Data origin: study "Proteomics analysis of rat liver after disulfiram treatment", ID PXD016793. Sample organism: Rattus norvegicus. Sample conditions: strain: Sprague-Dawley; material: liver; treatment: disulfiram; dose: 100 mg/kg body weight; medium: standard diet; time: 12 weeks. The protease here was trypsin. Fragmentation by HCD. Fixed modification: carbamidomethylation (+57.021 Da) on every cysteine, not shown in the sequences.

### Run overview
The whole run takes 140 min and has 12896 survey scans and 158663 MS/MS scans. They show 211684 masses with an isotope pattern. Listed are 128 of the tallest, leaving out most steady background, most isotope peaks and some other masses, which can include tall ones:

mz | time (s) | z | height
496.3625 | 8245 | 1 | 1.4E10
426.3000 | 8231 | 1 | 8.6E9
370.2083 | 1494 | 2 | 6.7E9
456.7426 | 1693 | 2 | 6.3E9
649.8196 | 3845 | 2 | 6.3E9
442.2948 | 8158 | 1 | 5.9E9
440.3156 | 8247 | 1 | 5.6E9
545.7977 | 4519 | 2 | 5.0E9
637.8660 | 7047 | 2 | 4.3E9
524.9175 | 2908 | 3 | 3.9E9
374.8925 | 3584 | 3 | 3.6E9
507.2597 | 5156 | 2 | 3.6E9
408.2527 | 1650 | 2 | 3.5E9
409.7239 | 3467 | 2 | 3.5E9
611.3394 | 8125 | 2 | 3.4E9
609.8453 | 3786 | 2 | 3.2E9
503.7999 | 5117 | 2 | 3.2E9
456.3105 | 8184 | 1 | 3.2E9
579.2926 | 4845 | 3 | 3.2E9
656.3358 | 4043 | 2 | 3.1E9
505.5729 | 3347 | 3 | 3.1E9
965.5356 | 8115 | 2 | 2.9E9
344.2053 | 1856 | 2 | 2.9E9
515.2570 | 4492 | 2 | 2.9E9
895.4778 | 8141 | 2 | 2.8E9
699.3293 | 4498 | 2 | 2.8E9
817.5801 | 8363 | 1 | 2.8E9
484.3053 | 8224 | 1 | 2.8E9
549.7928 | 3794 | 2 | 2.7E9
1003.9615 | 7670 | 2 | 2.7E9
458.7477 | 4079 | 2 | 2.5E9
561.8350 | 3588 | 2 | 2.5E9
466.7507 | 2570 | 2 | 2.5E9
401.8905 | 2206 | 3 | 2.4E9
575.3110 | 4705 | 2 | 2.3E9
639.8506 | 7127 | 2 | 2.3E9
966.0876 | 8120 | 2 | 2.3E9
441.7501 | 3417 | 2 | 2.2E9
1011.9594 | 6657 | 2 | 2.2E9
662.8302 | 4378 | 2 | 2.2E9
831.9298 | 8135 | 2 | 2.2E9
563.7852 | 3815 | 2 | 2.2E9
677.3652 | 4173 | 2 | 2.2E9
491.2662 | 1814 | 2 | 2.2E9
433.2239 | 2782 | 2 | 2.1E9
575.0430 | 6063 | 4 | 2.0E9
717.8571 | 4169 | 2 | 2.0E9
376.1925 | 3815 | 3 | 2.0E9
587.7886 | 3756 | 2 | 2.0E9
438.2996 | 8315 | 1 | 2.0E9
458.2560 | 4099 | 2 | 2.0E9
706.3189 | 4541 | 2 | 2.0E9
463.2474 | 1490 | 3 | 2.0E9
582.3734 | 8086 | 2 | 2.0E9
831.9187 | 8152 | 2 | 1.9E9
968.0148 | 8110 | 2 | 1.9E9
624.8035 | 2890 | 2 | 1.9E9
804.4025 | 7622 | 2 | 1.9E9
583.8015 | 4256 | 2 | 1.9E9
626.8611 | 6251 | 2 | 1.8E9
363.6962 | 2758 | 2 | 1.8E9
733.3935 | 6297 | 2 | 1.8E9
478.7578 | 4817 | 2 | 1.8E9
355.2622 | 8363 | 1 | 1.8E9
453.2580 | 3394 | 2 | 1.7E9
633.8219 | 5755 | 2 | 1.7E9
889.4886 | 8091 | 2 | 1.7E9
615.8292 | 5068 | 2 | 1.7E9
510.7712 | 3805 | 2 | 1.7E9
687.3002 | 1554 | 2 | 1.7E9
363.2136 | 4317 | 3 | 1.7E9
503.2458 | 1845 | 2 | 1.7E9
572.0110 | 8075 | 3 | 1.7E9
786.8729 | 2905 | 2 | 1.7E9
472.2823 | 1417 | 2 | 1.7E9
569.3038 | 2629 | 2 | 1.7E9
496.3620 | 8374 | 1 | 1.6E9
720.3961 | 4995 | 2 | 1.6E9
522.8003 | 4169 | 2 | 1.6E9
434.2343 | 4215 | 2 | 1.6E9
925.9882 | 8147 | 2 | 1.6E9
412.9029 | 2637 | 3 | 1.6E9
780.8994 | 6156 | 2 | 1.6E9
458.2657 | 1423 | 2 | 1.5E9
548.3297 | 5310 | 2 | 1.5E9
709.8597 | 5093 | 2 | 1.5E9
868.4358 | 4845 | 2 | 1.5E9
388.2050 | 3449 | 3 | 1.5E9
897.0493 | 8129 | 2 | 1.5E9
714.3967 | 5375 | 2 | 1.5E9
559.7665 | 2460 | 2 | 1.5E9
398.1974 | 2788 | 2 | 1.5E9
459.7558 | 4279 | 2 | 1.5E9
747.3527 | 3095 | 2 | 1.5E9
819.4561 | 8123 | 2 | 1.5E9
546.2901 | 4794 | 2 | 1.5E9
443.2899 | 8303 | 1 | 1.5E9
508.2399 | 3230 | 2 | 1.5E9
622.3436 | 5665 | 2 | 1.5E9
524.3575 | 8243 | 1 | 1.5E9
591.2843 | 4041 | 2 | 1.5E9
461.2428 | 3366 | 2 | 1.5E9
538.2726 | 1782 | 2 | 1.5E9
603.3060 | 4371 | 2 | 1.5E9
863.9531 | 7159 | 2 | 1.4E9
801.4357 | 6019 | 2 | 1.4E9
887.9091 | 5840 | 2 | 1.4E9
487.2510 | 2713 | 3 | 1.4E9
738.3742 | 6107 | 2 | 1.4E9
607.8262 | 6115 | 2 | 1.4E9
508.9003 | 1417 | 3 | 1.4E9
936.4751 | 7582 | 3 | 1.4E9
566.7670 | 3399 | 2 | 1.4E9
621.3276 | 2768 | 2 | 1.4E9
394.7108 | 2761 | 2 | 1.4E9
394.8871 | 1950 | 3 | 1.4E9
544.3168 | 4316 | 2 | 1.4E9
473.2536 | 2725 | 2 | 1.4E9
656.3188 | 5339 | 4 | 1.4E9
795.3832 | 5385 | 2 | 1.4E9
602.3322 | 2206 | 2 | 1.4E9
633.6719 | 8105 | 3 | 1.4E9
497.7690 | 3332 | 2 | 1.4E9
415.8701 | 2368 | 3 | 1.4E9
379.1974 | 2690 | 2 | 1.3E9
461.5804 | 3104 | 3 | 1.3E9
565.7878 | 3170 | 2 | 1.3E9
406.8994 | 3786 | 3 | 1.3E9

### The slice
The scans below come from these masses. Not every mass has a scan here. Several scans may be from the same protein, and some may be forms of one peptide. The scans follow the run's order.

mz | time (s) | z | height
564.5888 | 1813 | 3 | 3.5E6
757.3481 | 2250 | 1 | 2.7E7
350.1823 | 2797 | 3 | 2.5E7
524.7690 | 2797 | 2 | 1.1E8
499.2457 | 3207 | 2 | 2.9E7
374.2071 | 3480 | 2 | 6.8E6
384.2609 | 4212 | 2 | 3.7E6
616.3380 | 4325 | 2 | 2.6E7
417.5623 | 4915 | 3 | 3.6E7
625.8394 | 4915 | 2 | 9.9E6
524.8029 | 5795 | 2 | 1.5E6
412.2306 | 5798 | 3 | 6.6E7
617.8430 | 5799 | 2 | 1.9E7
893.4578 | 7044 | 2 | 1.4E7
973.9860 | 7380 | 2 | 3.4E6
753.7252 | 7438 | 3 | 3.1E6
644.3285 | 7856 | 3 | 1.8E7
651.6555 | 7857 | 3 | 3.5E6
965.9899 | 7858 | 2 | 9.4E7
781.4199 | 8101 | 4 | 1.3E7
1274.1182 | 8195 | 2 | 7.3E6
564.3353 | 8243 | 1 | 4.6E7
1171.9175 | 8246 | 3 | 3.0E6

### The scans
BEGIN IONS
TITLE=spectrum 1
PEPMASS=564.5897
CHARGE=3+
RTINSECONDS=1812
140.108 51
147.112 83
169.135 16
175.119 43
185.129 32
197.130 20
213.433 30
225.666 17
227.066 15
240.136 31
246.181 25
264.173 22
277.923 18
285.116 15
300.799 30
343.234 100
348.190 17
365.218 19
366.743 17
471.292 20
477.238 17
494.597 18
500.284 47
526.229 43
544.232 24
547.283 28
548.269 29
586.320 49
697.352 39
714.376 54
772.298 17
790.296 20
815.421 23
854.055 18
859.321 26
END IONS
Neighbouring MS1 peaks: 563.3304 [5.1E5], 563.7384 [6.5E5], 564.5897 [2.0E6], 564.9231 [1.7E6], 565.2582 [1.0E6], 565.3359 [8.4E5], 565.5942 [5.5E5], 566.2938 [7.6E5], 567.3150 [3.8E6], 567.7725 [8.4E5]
Best hit: EKGNDMDSTQDQPVK, 0.99
Source protein: Glycylpeptide N-tetradecanoyltransferase 1 (Nmt1, Q8K1Q0)
Ions assigned:
147.112 → y(1)
240.136 → b(2)-H2O
246.181 → y(2)
343.234 → y(3)
471.292 → y(4)
526.229 → b(5)-H2O
544.232 → b(5)
586.320 → y(5)
697.352 → y(6)-NH3
714.376 → y(6)
772.298 → b(7)-H2O
790.296 → b(7)
815.421 → y(7)
859.321 → b(8)-H2O

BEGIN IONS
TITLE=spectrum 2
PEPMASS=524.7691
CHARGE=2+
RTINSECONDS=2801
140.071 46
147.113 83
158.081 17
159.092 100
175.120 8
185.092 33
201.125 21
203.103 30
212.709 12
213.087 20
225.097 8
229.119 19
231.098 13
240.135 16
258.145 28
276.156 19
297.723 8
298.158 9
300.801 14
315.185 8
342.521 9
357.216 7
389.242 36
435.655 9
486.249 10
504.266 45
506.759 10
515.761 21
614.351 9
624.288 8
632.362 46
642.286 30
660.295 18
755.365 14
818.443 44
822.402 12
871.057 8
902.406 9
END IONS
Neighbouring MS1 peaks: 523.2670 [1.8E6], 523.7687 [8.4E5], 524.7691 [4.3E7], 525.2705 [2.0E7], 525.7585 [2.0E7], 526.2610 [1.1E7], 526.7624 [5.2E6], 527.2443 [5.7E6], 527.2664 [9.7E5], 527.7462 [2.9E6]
Best hit: ETWKDIEK, 0.99
Source protein: Thiol S-methyltransferase TMT1B (Tmt1b, Q562C4)
Ions assigned:
147.113 → y(1)
159.092 → imm. W
201.125 → internal DI-CO
203.103 → a(2)
213.087 → b(2)-H2O
229.119 → internal DI
231.098 → b(2)
258.145 → y(2)-H2O
276.156 → y(2)
357.216 → internal KDI
389.242 → y(3)
504.266 → y(4)
515.761 → p-H2O 2+
614.351 → y(5)-H2O
632.362 → y(5)
642.286 → b(5)-H2O
660.295 → b(5)
755.365 → b(6)-H2O
818.443 → y(6)

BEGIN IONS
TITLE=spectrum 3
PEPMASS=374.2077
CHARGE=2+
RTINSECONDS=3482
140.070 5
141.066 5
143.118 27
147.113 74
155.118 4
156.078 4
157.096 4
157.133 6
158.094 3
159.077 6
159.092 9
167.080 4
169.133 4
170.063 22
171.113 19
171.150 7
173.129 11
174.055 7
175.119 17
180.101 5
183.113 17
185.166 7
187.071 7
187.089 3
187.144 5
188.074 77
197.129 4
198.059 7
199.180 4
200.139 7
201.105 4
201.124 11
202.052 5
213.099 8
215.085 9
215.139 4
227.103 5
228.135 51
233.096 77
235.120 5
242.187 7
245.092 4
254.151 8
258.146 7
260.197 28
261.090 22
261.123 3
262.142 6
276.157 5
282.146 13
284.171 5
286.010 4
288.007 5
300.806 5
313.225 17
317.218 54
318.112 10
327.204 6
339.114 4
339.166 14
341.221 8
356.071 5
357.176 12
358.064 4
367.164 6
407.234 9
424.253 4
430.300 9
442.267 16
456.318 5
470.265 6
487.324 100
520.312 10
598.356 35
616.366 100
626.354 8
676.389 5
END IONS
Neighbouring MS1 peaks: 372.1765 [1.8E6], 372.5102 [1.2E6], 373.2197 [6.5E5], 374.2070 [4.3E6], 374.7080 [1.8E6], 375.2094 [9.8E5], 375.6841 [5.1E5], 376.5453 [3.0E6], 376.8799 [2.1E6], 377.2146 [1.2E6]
Best hit: MEGIGLK, 0.99
Source protein: PRA1 family protein 3 (Arl6ip5, Q9ES40)
Ions assigned:
143.118 → internal GI-CO
147.113 → y(1)
159.077 → internal EG-CO
171.113 → internal GI
187.071 → internal EG
228.135 → internal GIG
233.096 → a(2)
242.187 → y(2)-H2O
260.197 → y(2)
261.090 → b(2)
317.218 → y(3)
318.112 → b(3)
341.221 → internal GIGL
357.176 → internal EGIG
430.300 → y(4)
487.324 → y(5)
598.356 → y(6)-H2O
616.366 → y(6)

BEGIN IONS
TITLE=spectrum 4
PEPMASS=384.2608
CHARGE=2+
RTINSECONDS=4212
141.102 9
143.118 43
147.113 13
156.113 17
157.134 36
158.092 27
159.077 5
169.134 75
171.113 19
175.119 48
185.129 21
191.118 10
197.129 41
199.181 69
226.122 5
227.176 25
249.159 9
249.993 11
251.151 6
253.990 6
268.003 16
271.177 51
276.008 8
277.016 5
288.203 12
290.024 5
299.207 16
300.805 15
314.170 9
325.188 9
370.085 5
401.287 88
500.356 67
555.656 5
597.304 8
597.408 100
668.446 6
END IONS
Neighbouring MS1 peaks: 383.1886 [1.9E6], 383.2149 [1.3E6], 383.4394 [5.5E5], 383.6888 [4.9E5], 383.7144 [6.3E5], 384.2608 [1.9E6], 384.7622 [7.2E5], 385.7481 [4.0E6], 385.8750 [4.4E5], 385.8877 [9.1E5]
Best hit: VAPVLIR, 0.95
Source protein: Glycylpeptide N-tetradecanoyltransferase 1 (Nmt1, Q8K1Q0)
Ions assigned:
143.118 → a(2)
158.092 → y(1)-NH3
169.134 → internal PV-CO
171.113 → b(2)
175.119 → y(1)
197.129 → internal PV
199.181 → internal LI-CO
227.176 → internal LI
271.177 → y(2)-NH3
288.203 → y(2)
299.207 → y(5) 2+
401.287 → y(3)
500.356 → y(4)
597.408 → y(5)
668.446 → y(6)

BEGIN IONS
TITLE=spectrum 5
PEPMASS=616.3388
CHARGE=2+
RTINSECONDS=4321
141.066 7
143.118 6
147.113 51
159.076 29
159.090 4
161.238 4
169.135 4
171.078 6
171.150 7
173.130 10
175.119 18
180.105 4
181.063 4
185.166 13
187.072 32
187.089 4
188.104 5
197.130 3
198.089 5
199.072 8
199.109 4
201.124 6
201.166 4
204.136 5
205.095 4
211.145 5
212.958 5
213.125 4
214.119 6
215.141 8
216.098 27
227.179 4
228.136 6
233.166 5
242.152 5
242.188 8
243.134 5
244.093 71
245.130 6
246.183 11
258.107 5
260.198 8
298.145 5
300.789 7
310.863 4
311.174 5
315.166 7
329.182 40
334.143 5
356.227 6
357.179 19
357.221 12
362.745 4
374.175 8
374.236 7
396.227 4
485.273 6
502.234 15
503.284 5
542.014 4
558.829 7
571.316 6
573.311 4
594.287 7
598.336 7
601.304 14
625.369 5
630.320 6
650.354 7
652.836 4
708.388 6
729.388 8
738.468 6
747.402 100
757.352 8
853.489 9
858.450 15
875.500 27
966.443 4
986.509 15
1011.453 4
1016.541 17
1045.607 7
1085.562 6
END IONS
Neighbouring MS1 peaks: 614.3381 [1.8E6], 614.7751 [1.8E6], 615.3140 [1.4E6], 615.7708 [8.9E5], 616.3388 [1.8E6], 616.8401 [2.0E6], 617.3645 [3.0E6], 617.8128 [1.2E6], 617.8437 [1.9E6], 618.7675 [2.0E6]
Best hit: no confident match

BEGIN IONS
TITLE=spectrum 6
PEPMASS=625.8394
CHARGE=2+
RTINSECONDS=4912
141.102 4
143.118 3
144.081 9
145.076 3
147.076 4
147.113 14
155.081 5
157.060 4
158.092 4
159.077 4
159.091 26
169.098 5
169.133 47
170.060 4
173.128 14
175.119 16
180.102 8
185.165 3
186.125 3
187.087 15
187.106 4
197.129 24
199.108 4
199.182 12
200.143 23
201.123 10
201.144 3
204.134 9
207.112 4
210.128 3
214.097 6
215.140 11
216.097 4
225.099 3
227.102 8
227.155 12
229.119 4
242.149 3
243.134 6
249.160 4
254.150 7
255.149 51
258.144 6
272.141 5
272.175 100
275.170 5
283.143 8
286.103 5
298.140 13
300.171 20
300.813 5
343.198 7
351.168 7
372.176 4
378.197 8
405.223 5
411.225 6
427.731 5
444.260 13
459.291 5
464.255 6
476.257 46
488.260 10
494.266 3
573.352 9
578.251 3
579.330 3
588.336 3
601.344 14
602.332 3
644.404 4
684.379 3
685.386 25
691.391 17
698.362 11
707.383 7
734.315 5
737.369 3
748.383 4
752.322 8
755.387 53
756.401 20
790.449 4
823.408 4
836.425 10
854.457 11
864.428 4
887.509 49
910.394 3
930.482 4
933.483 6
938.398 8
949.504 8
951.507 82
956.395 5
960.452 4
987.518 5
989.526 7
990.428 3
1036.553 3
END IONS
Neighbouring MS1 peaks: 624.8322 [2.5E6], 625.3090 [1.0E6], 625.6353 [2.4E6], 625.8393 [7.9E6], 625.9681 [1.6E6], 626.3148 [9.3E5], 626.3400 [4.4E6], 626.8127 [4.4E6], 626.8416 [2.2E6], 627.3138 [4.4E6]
Best hit: WLPVGPHIM(ox)GK, 0.99
Source protein: Thiol S-methyltransferase TMT1B (Tmt1b, Q562C4)
Ions assigned:
147.113 → y(1)
159.091 → imm. W
186.125 → y(2)-H2O
187.106 → y(2)-NH3
204.134 → y(2)
254.150 → internal PVG
272.175 → a(2)
300.171 → b(2)
351.168 → y(3)
378.197 → y(7) 2+
405.223 → internal GPHI
427.731 → y(8) 2+
444.260 → y(9)-CH4SO 2+
464.255 → y(4)
476.257 → y(9) 2+
488.260 → internal PVGPH
601.344 → internal PVGPHI
691.391 → y(7)-CH4SO
698.362 → y(6)
755.387 → y(7)
854.457 → y(8)
887.509 → y(9)-CH4SO
951.507 → y(9)
Another precursor seems to contribute: ELESHSSWYAPEALQK (3+, m/z 625.64): b(2) 243.134, y(2) 275.170, b(3) 372.176, y(4) 459.291, y(5) 588.336, y(6) 685.386

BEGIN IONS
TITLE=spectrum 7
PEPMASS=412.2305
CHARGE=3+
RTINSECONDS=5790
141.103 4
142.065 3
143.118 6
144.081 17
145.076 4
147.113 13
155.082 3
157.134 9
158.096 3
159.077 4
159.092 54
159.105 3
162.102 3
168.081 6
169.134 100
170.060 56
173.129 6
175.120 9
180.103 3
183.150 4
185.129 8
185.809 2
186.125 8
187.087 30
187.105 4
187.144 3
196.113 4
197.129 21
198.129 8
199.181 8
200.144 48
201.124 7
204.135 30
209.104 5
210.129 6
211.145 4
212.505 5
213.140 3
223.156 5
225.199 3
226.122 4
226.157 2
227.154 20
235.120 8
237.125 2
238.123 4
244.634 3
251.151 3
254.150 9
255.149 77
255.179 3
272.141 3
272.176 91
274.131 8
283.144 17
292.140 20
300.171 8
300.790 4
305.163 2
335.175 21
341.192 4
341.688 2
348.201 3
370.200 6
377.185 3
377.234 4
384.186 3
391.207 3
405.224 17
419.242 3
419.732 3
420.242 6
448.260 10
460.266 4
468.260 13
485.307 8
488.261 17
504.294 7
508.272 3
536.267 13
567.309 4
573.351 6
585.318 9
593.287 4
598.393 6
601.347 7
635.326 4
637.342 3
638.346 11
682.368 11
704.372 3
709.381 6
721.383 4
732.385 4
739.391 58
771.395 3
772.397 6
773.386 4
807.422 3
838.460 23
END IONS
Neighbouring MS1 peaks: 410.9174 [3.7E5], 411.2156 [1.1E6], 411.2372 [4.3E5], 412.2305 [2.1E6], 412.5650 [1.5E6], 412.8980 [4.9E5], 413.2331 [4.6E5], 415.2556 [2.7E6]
Against scan 6, this peptide measures about 15.99 Da lighter. Recurring here: that scan's b(2), y(1) and y(2). Moved by the same mass, divided by the ion's charge: scan 6's y(3) to 335.175, y(4) to 448.260, y(6) to 682.368, y(7) to 739.391, y(7) 2+ to 370.200.
Best hit: WLPVGPHIMGK, 0.99
Source protein: Thiol S-methyltransferase TMT1B (Tmt1b, Q562C4)
Ions assigned:
147.113 → y(1)
159.092 → imm. W
186.125 → y(2)-H2O
187.105 → y(2)-NH3
204.135 → y(2)
254.150 → internal PVG
272.176 → a(2)
292.140 → internal GPH
300.171 → b(2)
335.175 → y(3)
341.688 → y(6) 2+
348.201 → internal PHI
370.200 → y(7) 2+
391.207 → internal VGPH
405.224 → internal GPHI
419.732 → y(8) 2+
448.260 → y(4)
468.260 → y(9) 2+
488.261 → internal PVGPH
536.267 → internal PHIMG
585.318 → y(5)
601.347 → internal PVGPHI
682.368 → y(6)
739.391 → y(7)
838.460 → y(8)

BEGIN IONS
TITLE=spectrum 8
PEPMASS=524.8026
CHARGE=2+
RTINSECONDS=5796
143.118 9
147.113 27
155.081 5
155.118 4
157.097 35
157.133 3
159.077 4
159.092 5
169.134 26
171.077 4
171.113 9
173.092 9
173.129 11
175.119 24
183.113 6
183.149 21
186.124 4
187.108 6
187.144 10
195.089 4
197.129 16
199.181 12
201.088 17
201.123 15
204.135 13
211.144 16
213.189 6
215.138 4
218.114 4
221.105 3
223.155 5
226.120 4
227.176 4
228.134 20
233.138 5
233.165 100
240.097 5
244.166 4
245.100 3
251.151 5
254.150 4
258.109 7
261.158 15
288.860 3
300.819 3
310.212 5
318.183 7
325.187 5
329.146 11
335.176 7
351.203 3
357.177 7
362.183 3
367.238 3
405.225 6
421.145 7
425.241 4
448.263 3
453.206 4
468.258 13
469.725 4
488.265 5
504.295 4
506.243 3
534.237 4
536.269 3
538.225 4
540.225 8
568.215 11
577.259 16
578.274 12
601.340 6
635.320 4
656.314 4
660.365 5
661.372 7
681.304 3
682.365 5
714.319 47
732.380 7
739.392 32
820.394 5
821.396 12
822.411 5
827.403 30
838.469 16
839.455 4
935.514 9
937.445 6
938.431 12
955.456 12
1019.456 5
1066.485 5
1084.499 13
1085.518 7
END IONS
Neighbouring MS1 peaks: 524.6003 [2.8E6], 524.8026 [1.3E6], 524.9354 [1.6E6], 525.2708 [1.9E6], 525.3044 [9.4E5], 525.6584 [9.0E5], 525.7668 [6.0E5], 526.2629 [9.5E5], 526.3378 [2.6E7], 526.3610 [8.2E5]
Compared with scan 7, the neutral mass is about 186.08 Da lighter. Shared peaks include that scan's y(1), y(2), y(3), y(4), y(6), y(7), y(8) and y(9) 2+.
Best hit: LPVGPHIMGK, 0.99
Source protein: Thiol S-methyltransferase TMT1B (Tmt1b, Q562C4)
Ions assigned:
147.113 → y(1)
183.149 → a(2)
186.124 → y(2)-H2O
187.108 → y(2)-NH3
204.135 → y(2)
211.144 → b(2)
310.212 → b(3)
335.176 → y(3)
367.238 → b(4)
448.263 → y(4)
468.258 → y(9) 2+
601.340 → b(6)
682.365 → y(6)
739.392 → y(7)
838.469 → y(8)
935.514 → y(9)

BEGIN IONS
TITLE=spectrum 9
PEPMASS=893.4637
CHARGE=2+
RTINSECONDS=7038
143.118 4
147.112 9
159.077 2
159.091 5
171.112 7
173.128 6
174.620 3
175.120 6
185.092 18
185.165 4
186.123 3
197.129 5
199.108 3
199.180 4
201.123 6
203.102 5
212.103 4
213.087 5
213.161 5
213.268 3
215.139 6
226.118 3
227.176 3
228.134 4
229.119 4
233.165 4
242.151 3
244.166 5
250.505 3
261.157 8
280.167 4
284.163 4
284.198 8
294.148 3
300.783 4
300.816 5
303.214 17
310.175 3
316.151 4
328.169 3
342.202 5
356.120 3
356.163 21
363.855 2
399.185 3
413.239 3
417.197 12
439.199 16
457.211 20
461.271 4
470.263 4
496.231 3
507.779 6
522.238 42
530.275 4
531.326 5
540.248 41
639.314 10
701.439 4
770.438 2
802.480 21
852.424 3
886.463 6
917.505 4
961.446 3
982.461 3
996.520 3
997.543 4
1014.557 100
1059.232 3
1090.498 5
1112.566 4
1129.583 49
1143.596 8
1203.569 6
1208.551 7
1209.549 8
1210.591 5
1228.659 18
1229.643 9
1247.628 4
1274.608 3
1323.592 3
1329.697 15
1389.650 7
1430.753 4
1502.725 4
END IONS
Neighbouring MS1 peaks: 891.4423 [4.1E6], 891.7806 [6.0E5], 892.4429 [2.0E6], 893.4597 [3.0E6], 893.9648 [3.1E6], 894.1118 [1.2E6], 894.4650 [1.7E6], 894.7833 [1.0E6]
Best hit: GIILDALEQQEDSINK, 0.90
Source protein: PRA1 family protein 3 (Arl6ip5, Q9ES40)
Ions assigned:
143.118 → a(2)
147.112 → y(1)
171.112 → b(2)
261.157 → y(2)
284.198 → b(3)
461.271 → y(4)
961.446 → y(8)
1090.498 → y(9)
1203.569 → y(10)
1274.608 → y(11)
1389.650 → y(12)
1502.725 → y(13)

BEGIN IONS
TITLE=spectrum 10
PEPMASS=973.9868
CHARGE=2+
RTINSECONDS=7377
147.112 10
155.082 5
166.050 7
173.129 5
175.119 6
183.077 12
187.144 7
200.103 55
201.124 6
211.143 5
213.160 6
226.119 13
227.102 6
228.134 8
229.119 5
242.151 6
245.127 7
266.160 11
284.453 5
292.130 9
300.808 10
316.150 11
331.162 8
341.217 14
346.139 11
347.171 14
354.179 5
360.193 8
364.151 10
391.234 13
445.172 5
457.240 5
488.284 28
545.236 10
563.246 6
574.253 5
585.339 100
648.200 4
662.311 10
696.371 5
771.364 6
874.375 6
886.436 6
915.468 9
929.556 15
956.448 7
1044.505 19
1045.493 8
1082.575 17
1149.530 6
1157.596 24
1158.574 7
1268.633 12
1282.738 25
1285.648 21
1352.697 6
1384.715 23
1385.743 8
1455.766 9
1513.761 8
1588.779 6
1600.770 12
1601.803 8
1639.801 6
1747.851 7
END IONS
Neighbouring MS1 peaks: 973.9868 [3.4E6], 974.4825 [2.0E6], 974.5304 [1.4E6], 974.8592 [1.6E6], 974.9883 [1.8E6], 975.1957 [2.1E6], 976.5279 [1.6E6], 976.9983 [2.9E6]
Best hit: AQFSEVQLEW(ox)QPPPFK, 0.75; or none of these, 0.25
Source protein: Thiol S-methyltransferase TMT1B (Tmt1b, Q562C4), if the peptide is right
Ions assigned:
147.112 → y(1)
183.077 → b(2)-NH3
200.103 → b(2)
201.124 → internal EV-CO
226.119 → internal QP
228.134 → internal VQ
229.119 → internal EV
245.127 → internal PF
316.150 → internal SEV
341.217 → internal VQL
346.139 → internal FSE-H2O
347.171 → b(3)
364.151 → internal FSE
391.234 → y(3)
488.284 → y(4)
545.236 → b(5)-H2O
563.246 → b(5)
585.339 → y(5)
662.311 → b(6)
696.371 → y(6)-NH3
886.436 → b(8)-NH3
915.468 → y(7)
1044.505 → y(8)
1157.596 → y(9)
1268.633 → y(10)-NH3
1285.648 → y(10)
1384.715 → y(11)
1513.761 → y(12)
1600.770 → y(13)
1747.851 → y(14)

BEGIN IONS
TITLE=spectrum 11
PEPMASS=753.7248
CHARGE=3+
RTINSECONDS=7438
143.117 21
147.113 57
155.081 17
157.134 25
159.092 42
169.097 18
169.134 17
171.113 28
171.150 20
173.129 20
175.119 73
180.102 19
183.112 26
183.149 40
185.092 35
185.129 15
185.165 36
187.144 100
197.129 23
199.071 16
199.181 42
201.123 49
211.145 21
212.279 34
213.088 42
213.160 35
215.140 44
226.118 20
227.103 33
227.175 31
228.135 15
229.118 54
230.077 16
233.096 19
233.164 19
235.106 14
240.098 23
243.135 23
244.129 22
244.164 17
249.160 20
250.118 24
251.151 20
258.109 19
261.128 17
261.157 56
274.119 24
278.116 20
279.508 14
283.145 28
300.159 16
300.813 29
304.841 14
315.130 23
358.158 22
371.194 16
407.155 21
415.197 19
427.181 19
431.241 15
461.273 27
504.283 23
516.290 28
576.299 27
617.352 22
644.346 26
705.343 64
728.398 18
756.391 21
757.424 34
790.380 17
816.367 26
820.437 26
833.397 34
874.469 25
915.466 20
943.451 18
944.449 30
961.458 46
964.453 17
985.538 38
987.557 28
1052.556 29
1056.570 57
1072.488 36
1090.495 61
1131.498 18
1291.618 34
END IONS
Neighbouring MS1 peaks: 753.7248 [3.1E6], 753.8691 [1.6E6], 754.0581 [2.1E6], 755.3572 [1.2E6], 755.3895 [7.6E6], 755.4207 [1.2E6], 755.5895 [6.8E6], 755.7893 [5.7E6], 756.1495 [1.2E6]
Relative to scan 9, the neutral mass is about 473.24 Da heavier. Shared peaks include scan 9's y(1), y(2), y(4), y(8) and y(9). Shifted by that mass: scan 9's b(2) to 644.346 (b(6) here), b(3) to 757.424 (b(7) here).
Best hit: KTPM(ox)GIILDALEQQEDSINK, 0.99
Source protein: PRA1 family protein 3 (Arl6ip5, Q9ES40)
Ions assigned:
147.113 → y(1)
244.129 → y(2)-NH3
261.157 → y(2)
371.194 → internal LEQ
461.273 → y(4)
576.299 → y(5)
644.346 → b(6)
705.343 → y(6)
757.424 → b(7)
816.367 → y(7)-NH3
833.397 → y(7)
943.451 → b(17) 2+
944.449 → y(8)-NH3
961.458 → y(8)
985.538 → b(9)
1056.570 → b(10)
1072.488 → y(9)-H2O
1090.495 → y(9)

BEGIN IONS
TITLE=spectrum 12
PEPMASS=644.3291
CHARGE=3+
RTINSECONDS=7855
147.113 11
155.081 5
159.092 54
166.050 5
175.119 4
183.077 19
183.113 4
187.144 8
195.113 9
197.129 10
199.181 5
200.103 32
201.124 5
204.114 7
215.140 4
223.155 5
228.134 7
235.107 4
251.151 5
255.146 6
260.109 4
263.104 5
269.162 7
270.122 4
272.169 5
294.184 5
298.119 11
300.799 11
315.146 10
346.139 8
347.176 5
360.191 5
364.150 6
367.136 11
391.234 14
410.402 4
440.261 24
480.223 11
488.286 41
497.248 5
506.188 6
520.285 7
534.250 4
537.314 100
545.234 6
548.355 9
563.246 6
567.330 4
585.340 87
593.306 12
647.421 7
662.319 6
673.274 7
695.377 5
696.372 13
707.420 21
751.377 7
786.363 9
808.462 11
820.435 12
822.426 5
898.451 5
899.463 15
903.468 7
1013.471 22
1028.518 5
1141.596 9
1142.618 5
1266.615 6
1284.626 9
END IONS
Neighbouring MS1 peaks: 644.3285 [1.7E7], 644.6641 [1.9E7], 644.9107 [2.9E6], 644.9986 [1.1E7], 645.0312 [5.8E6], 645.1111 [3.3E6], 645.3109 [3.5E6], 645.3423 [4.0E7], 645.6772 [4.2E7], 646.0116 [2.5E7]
Best hit: AQFSEVQLEWQPPPFK, 0.99
Source protein: Thiol S-methyltransferase TMT1B (Tmt1b, Q562C4)
Ions assigned:
147.113 → y(1)
159.092 → imm. W
183.077 → b(2)-NH3
195.113 → internal PP
200.103 → b(2)
228.134 → internal VQ
235.107 → internal FS
294.184 → y(2)
315.146 → internal WQ
346.139 → internal FSE-H2O
347.176 → b(3)
364.150 → internal FSE
391.234 → y(3)
488.286 → y(4)
545.234 → b(5)-H2O
563.246 → b(5)
585.340 → y(5)
662.319 → b(6)
696.372 → y(6)-NH3
899.463 → y(7)
903.468 → b(8)
1028.518 → y(8)
1141.596 → y(9)

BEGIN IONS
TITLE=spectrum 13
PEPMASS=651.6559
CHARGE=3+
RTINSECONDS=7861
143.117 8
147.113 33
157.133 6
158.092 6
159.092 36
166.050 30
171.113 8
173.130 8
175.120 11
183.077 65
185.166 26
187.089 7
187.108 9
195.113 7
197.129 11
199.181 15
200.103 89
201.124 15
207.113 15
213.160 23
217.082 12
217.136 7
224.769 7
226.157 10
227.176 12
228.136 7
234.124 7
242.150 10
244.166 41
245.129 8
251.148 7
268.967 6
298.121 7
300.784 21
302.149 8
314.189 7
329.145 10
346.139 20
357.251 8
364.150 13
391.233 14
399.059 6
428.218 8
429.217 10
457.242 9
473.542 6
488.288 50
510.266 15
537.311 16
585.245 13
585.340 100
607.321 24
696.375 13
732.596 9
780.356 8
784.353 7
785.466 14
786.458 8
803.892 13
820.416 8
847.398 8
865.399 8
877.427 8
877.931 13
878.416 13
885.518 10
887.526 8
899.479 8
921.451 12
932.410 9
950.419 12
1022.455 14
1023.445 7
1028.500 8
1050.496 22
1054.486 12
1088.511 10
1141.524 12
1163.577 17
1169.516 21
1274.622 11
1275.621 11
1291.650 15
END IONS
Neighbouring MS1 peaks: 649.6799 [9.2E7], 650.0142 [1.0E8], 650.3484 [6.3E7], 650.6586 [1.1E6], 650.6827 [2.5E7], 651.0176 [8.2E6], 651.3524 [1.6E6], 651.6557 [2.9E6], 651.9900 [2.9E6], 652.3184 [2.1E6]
Against scan 12, the neutral mass is about 21.98 Da heavier. The peaks in common include that scan's b(2), y(1), y(3), y(4), y(5) and y(7). Shifted by that mass: scan 12's y(8) to 1050.496, y(9) to 1163.577.
Best hit: AQFSEVQLEWQPPPFK with a sodium ion in place of a proton (+21.982 Da); the site is not settled, 0.90
Source protein: Thiol S-methyltransferase TMT1B (Tmt1b, Q562C4)
Ions assigned:
147.113 → y(1)
159.092 → imm. W
183.077 → b(2)-NH3
200.103 → b(2)
346.139 → internal FSE-H2O
364.150 → internal FSE
391.233 → y(3)
488.288 → y(4)
585.340 → y(5)
696.375 → y(6)-NH3
803.892 → y(13) 2+
877.427 → y(14) 2+
877.931 → y(14) 2+ isotope
899.479 → y(7)
1050.496 → y(8)
1054.486 → b(9)
1163.577 → y(9)
1274.622 → y(10)-NH3
1275.621 → y(10)-NH3 isotope
1291.650 → y(10)

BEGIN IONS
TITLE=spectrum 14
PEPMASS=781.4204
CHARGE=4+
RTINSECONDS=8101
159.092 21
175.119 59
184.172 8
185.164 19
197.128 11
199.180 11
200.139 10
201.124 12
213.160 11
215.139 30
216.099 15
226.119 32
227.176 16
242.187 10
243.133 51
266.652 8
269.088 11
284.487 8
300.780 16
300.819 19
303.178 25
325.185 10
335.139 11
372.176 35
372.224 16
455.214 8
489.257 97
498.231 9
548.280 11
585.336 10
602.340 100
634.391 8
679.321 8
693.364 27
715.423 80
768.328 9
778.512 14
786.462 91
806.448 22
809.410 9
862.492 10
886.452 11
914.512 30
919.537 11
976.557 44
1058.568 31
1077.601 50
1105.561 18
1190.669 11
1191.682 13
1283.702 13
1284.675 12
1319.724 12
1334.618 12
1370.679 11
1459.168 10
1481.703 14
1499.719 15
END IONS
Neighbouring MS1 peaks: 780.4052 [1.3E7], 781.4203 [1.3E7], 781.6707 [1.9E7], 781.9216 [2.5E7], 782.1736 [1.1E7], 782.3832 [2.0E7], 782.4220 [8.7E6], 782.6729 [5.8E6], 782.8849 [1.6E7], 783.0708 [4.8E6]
Best hit: VLKPGGLLFFWEHVSEPQGSQALLWQR, 0.90
Source protein: Thiol S-methyltransferase TMT1B (Tmt1b, Q562C4)
Ions assigned:
159.092 → imm. W
175.119 → y(1)
185.164 → a(2)
199.180 → internal LL-CO
213.160 → b(2)
216.099 → internal SQ
226.119 → internal PQ
227.176 → internal LL
242.187 → internal LK
303.178 → y(2)
325.185 → internal PGGL
489.257 → y(3)
498.231 → internal PQGSQ
585.336 → internal PGGLLF
602.340 → y(4)
715.423 → y(5)
778.512 → b(8)
786.462 → y(6)
914.512 → y(7)
1058.568 → y(9)
1283.702 → y(11)

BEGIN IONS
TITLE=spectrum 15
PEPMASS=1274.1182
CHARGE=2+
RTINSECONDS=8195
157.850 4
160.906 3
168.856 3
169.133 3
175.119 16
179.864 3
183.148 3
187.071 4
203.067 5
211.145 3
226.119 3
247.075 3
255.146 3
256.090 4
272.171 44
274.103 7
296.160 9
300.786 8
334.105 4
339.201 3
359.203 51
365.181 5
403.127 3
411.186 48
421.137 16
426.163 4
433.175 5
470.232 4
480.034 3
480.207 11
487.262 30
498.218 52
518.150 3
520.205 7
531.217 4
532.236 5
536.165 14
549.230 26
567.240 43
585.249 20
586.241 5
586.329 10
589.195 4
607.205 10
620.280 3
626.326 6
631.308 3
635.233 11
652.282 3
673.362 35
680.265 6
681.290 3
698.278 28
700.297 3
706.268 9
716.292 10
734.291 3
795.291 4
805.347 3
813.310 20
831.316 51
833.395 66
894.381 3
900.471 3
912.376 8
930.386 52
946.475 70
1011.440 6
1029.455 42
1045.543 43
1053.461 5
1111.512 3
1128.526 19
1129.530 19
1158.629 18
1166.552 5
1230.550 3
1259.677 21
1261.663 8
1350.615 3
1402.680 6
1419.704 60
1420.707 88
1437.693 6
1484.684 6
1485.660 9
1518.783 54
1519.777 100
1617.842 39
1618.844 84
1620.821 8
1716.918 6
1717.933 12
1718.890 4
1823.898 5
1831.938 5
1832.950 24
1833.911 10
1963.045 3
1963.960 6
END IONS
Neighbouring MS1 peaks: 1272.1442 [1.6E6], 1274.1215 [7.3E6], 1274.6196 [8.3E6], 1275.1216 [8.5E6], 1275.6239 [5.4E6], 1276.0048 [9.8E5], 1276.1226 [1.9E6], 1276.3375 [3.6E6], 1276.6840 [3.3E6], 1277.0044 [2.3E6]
Best hit: (pyro)-QLADSSMDVVVCTLVLCSVQSPR, 0.99
Source protein: Thiol S-methyltransferase TMT1B (Tmt1b, Q562C4)
Ions assigned:
175.119 → y(1)
187.071 → internal AD
203.067 → internal DS
247.075 → internal MD
255.146 → y(2)-NH3
256.090 → internal ADS-H2O
272.171 → y(2)
274.103 → internal ADS
296.160 → b(3)
334.105 → internal SMD
359.203 → y(3)
411.186 → b(4)
421.137 → internal DSSM
433.175 → internal SMDV
470.232 → y(4)-NH3
480.207 → b(5)-H2O
487.262 → y(4)
498.218 → b(5)
567.240 → b(6)-H2O
585.249 → b(6)
586.329 → y(5)
673.362 → y(6)
698.278 → b(7)-H2O
716.292 → b(7)
813.310 → b(8)-H2O
831.316 → b(8)
833.395 → y(7)
912.376 → b(9)-H2O
930.386 → b(9)
946.475 → y(8)
1011.440 → b(10)-H2O
1029.455 → b(10)
1045.543 → y(9)
1128.526 → b(11)
1129.530 → b(11) isotope
1158.629 → y(10)
1259.677 → y(11)
1402.680 → y(12)-NH3
1419.704 → y(12)
1420.707 → y(12) isotope
1484.684 → b(14)-H2O
1485.660 → b(14)-NH3
1518.783 → y(13)
1617.842 → y(14)
1716.918 → y(15)
1831.938 → y(16)

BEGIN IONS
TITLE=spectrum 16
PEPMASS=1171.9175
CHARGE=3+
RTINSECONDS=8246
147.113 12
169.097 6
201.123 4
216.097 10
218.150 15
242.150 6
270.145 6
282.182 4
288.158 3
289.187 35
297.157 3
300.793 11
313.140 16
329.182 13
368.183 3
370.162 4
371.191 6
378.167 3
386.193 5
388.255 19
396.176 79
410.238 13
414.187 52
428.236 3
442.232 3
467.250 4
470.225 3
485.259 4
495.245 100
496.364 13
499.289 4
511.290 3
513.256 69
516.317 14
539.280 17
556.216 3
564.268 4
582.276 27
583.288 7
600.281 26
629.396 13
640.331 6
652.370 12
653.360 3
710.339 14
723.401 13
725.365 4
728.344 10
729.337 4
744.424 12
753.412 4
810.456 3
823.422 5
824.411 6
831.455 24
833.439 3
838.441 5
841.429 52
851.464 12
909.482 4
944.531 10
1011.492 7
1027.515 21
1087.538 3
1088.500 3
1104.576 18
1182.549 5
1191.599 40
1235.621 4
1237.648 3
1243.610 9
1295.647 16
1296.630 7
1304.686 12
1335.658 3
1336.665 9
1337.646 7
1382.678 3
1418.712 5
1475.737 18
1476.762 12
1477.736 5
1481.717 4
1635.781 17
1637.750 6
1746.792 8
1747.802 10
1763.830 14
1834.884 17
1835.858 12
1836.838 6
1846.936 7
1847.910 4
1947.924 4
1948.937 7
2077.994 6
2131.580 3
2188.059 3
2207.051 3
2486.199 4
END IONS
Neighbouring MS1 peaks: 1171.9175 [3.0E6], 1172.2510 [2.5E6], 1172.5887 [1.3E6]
Best hit: unknown

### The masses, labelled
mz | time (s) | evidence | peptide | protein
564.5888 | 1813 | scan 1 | EKGNDMDSTQDQPVK | Nmt1
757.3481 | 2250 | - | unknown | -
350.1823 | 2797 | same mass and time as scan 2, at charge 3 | ETWKDIEK | Tmt1b
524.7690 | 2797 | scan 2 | ETWKDIEK | Tmt1b
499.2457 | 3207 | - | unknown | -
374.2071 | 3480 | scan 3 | MEGIGLK | Arl6ip5
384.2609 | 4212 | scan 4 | VAPVLIR | Nmt1
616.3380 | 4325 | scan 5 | unknown | -
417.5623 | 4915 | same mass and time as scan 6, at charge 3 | WLPVGPHIM(ox)GK | Tmt1b
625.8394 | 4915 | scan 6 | WLPVGPHIM(ox)GK | Tmt1b
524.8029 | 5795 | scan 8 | LPVGPHIMGK | Tmt1b
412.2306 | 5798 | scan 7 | WLPVGPHIMGK | Tmt1b
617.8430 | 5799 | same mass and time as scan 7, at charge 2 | WLPVGPHIMGK | Tmt1b
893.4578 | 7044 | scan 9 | GIILDALEQQEDSINK | Arl6ip5
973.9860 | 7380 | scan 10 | AQFSEVQLEW(ox)QPPPFK (uncertain) | Tmt1b, if the peptide is right
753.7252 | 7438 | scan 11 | KTPM(ox)GIILDALEQQEDSINK | Arl6ip5
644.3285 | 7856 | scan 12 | AQFSEVQLEWQPPPFK | Tmt1b
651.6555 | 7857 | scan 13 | AQFSEVQLEWQPPPFK plus a sodium ion in place of a proton (+21.982 Da), site not determined | Tmt1b
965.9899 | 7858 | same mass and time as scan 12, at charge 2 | AQFSEVQLEWQPPPFK | Tmt1b
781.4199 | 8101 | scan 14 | VLKPGGLLFFWEHVSEPQGSQALLWQR | Tmt1b
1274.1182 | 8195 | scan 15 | (pyro)-QLADSSMDVVVCTLVLCSVQSPR | Tmt1b
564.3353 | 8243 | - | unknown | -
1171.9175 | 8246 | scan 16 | unknown | -

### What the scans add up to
- Scans 1 and 4: 2 peptides of Glycylpeptide N-tetradecanoyltransferase 1 (Nmt1, Q8K1Q0). These scans cover residues 66-80 and 259-265 of its 496 residues.
- Scans 2, 6, 7, 8, 12, 13, 14 and 15: 6 peptides of Thiol S-methyltransferase TMT1B (Tmt1b, Q562C4). These scans cover residues 132-154, 163-189 and 207-241 of its 244 residues. Scan 10 may belong here too.
- Scans 3, 9 and 11: 3 peptides of PRA1 family protein 3 (Arl6ip5, Q9ES40). These scans cover residues 152-178 of its 188 residues.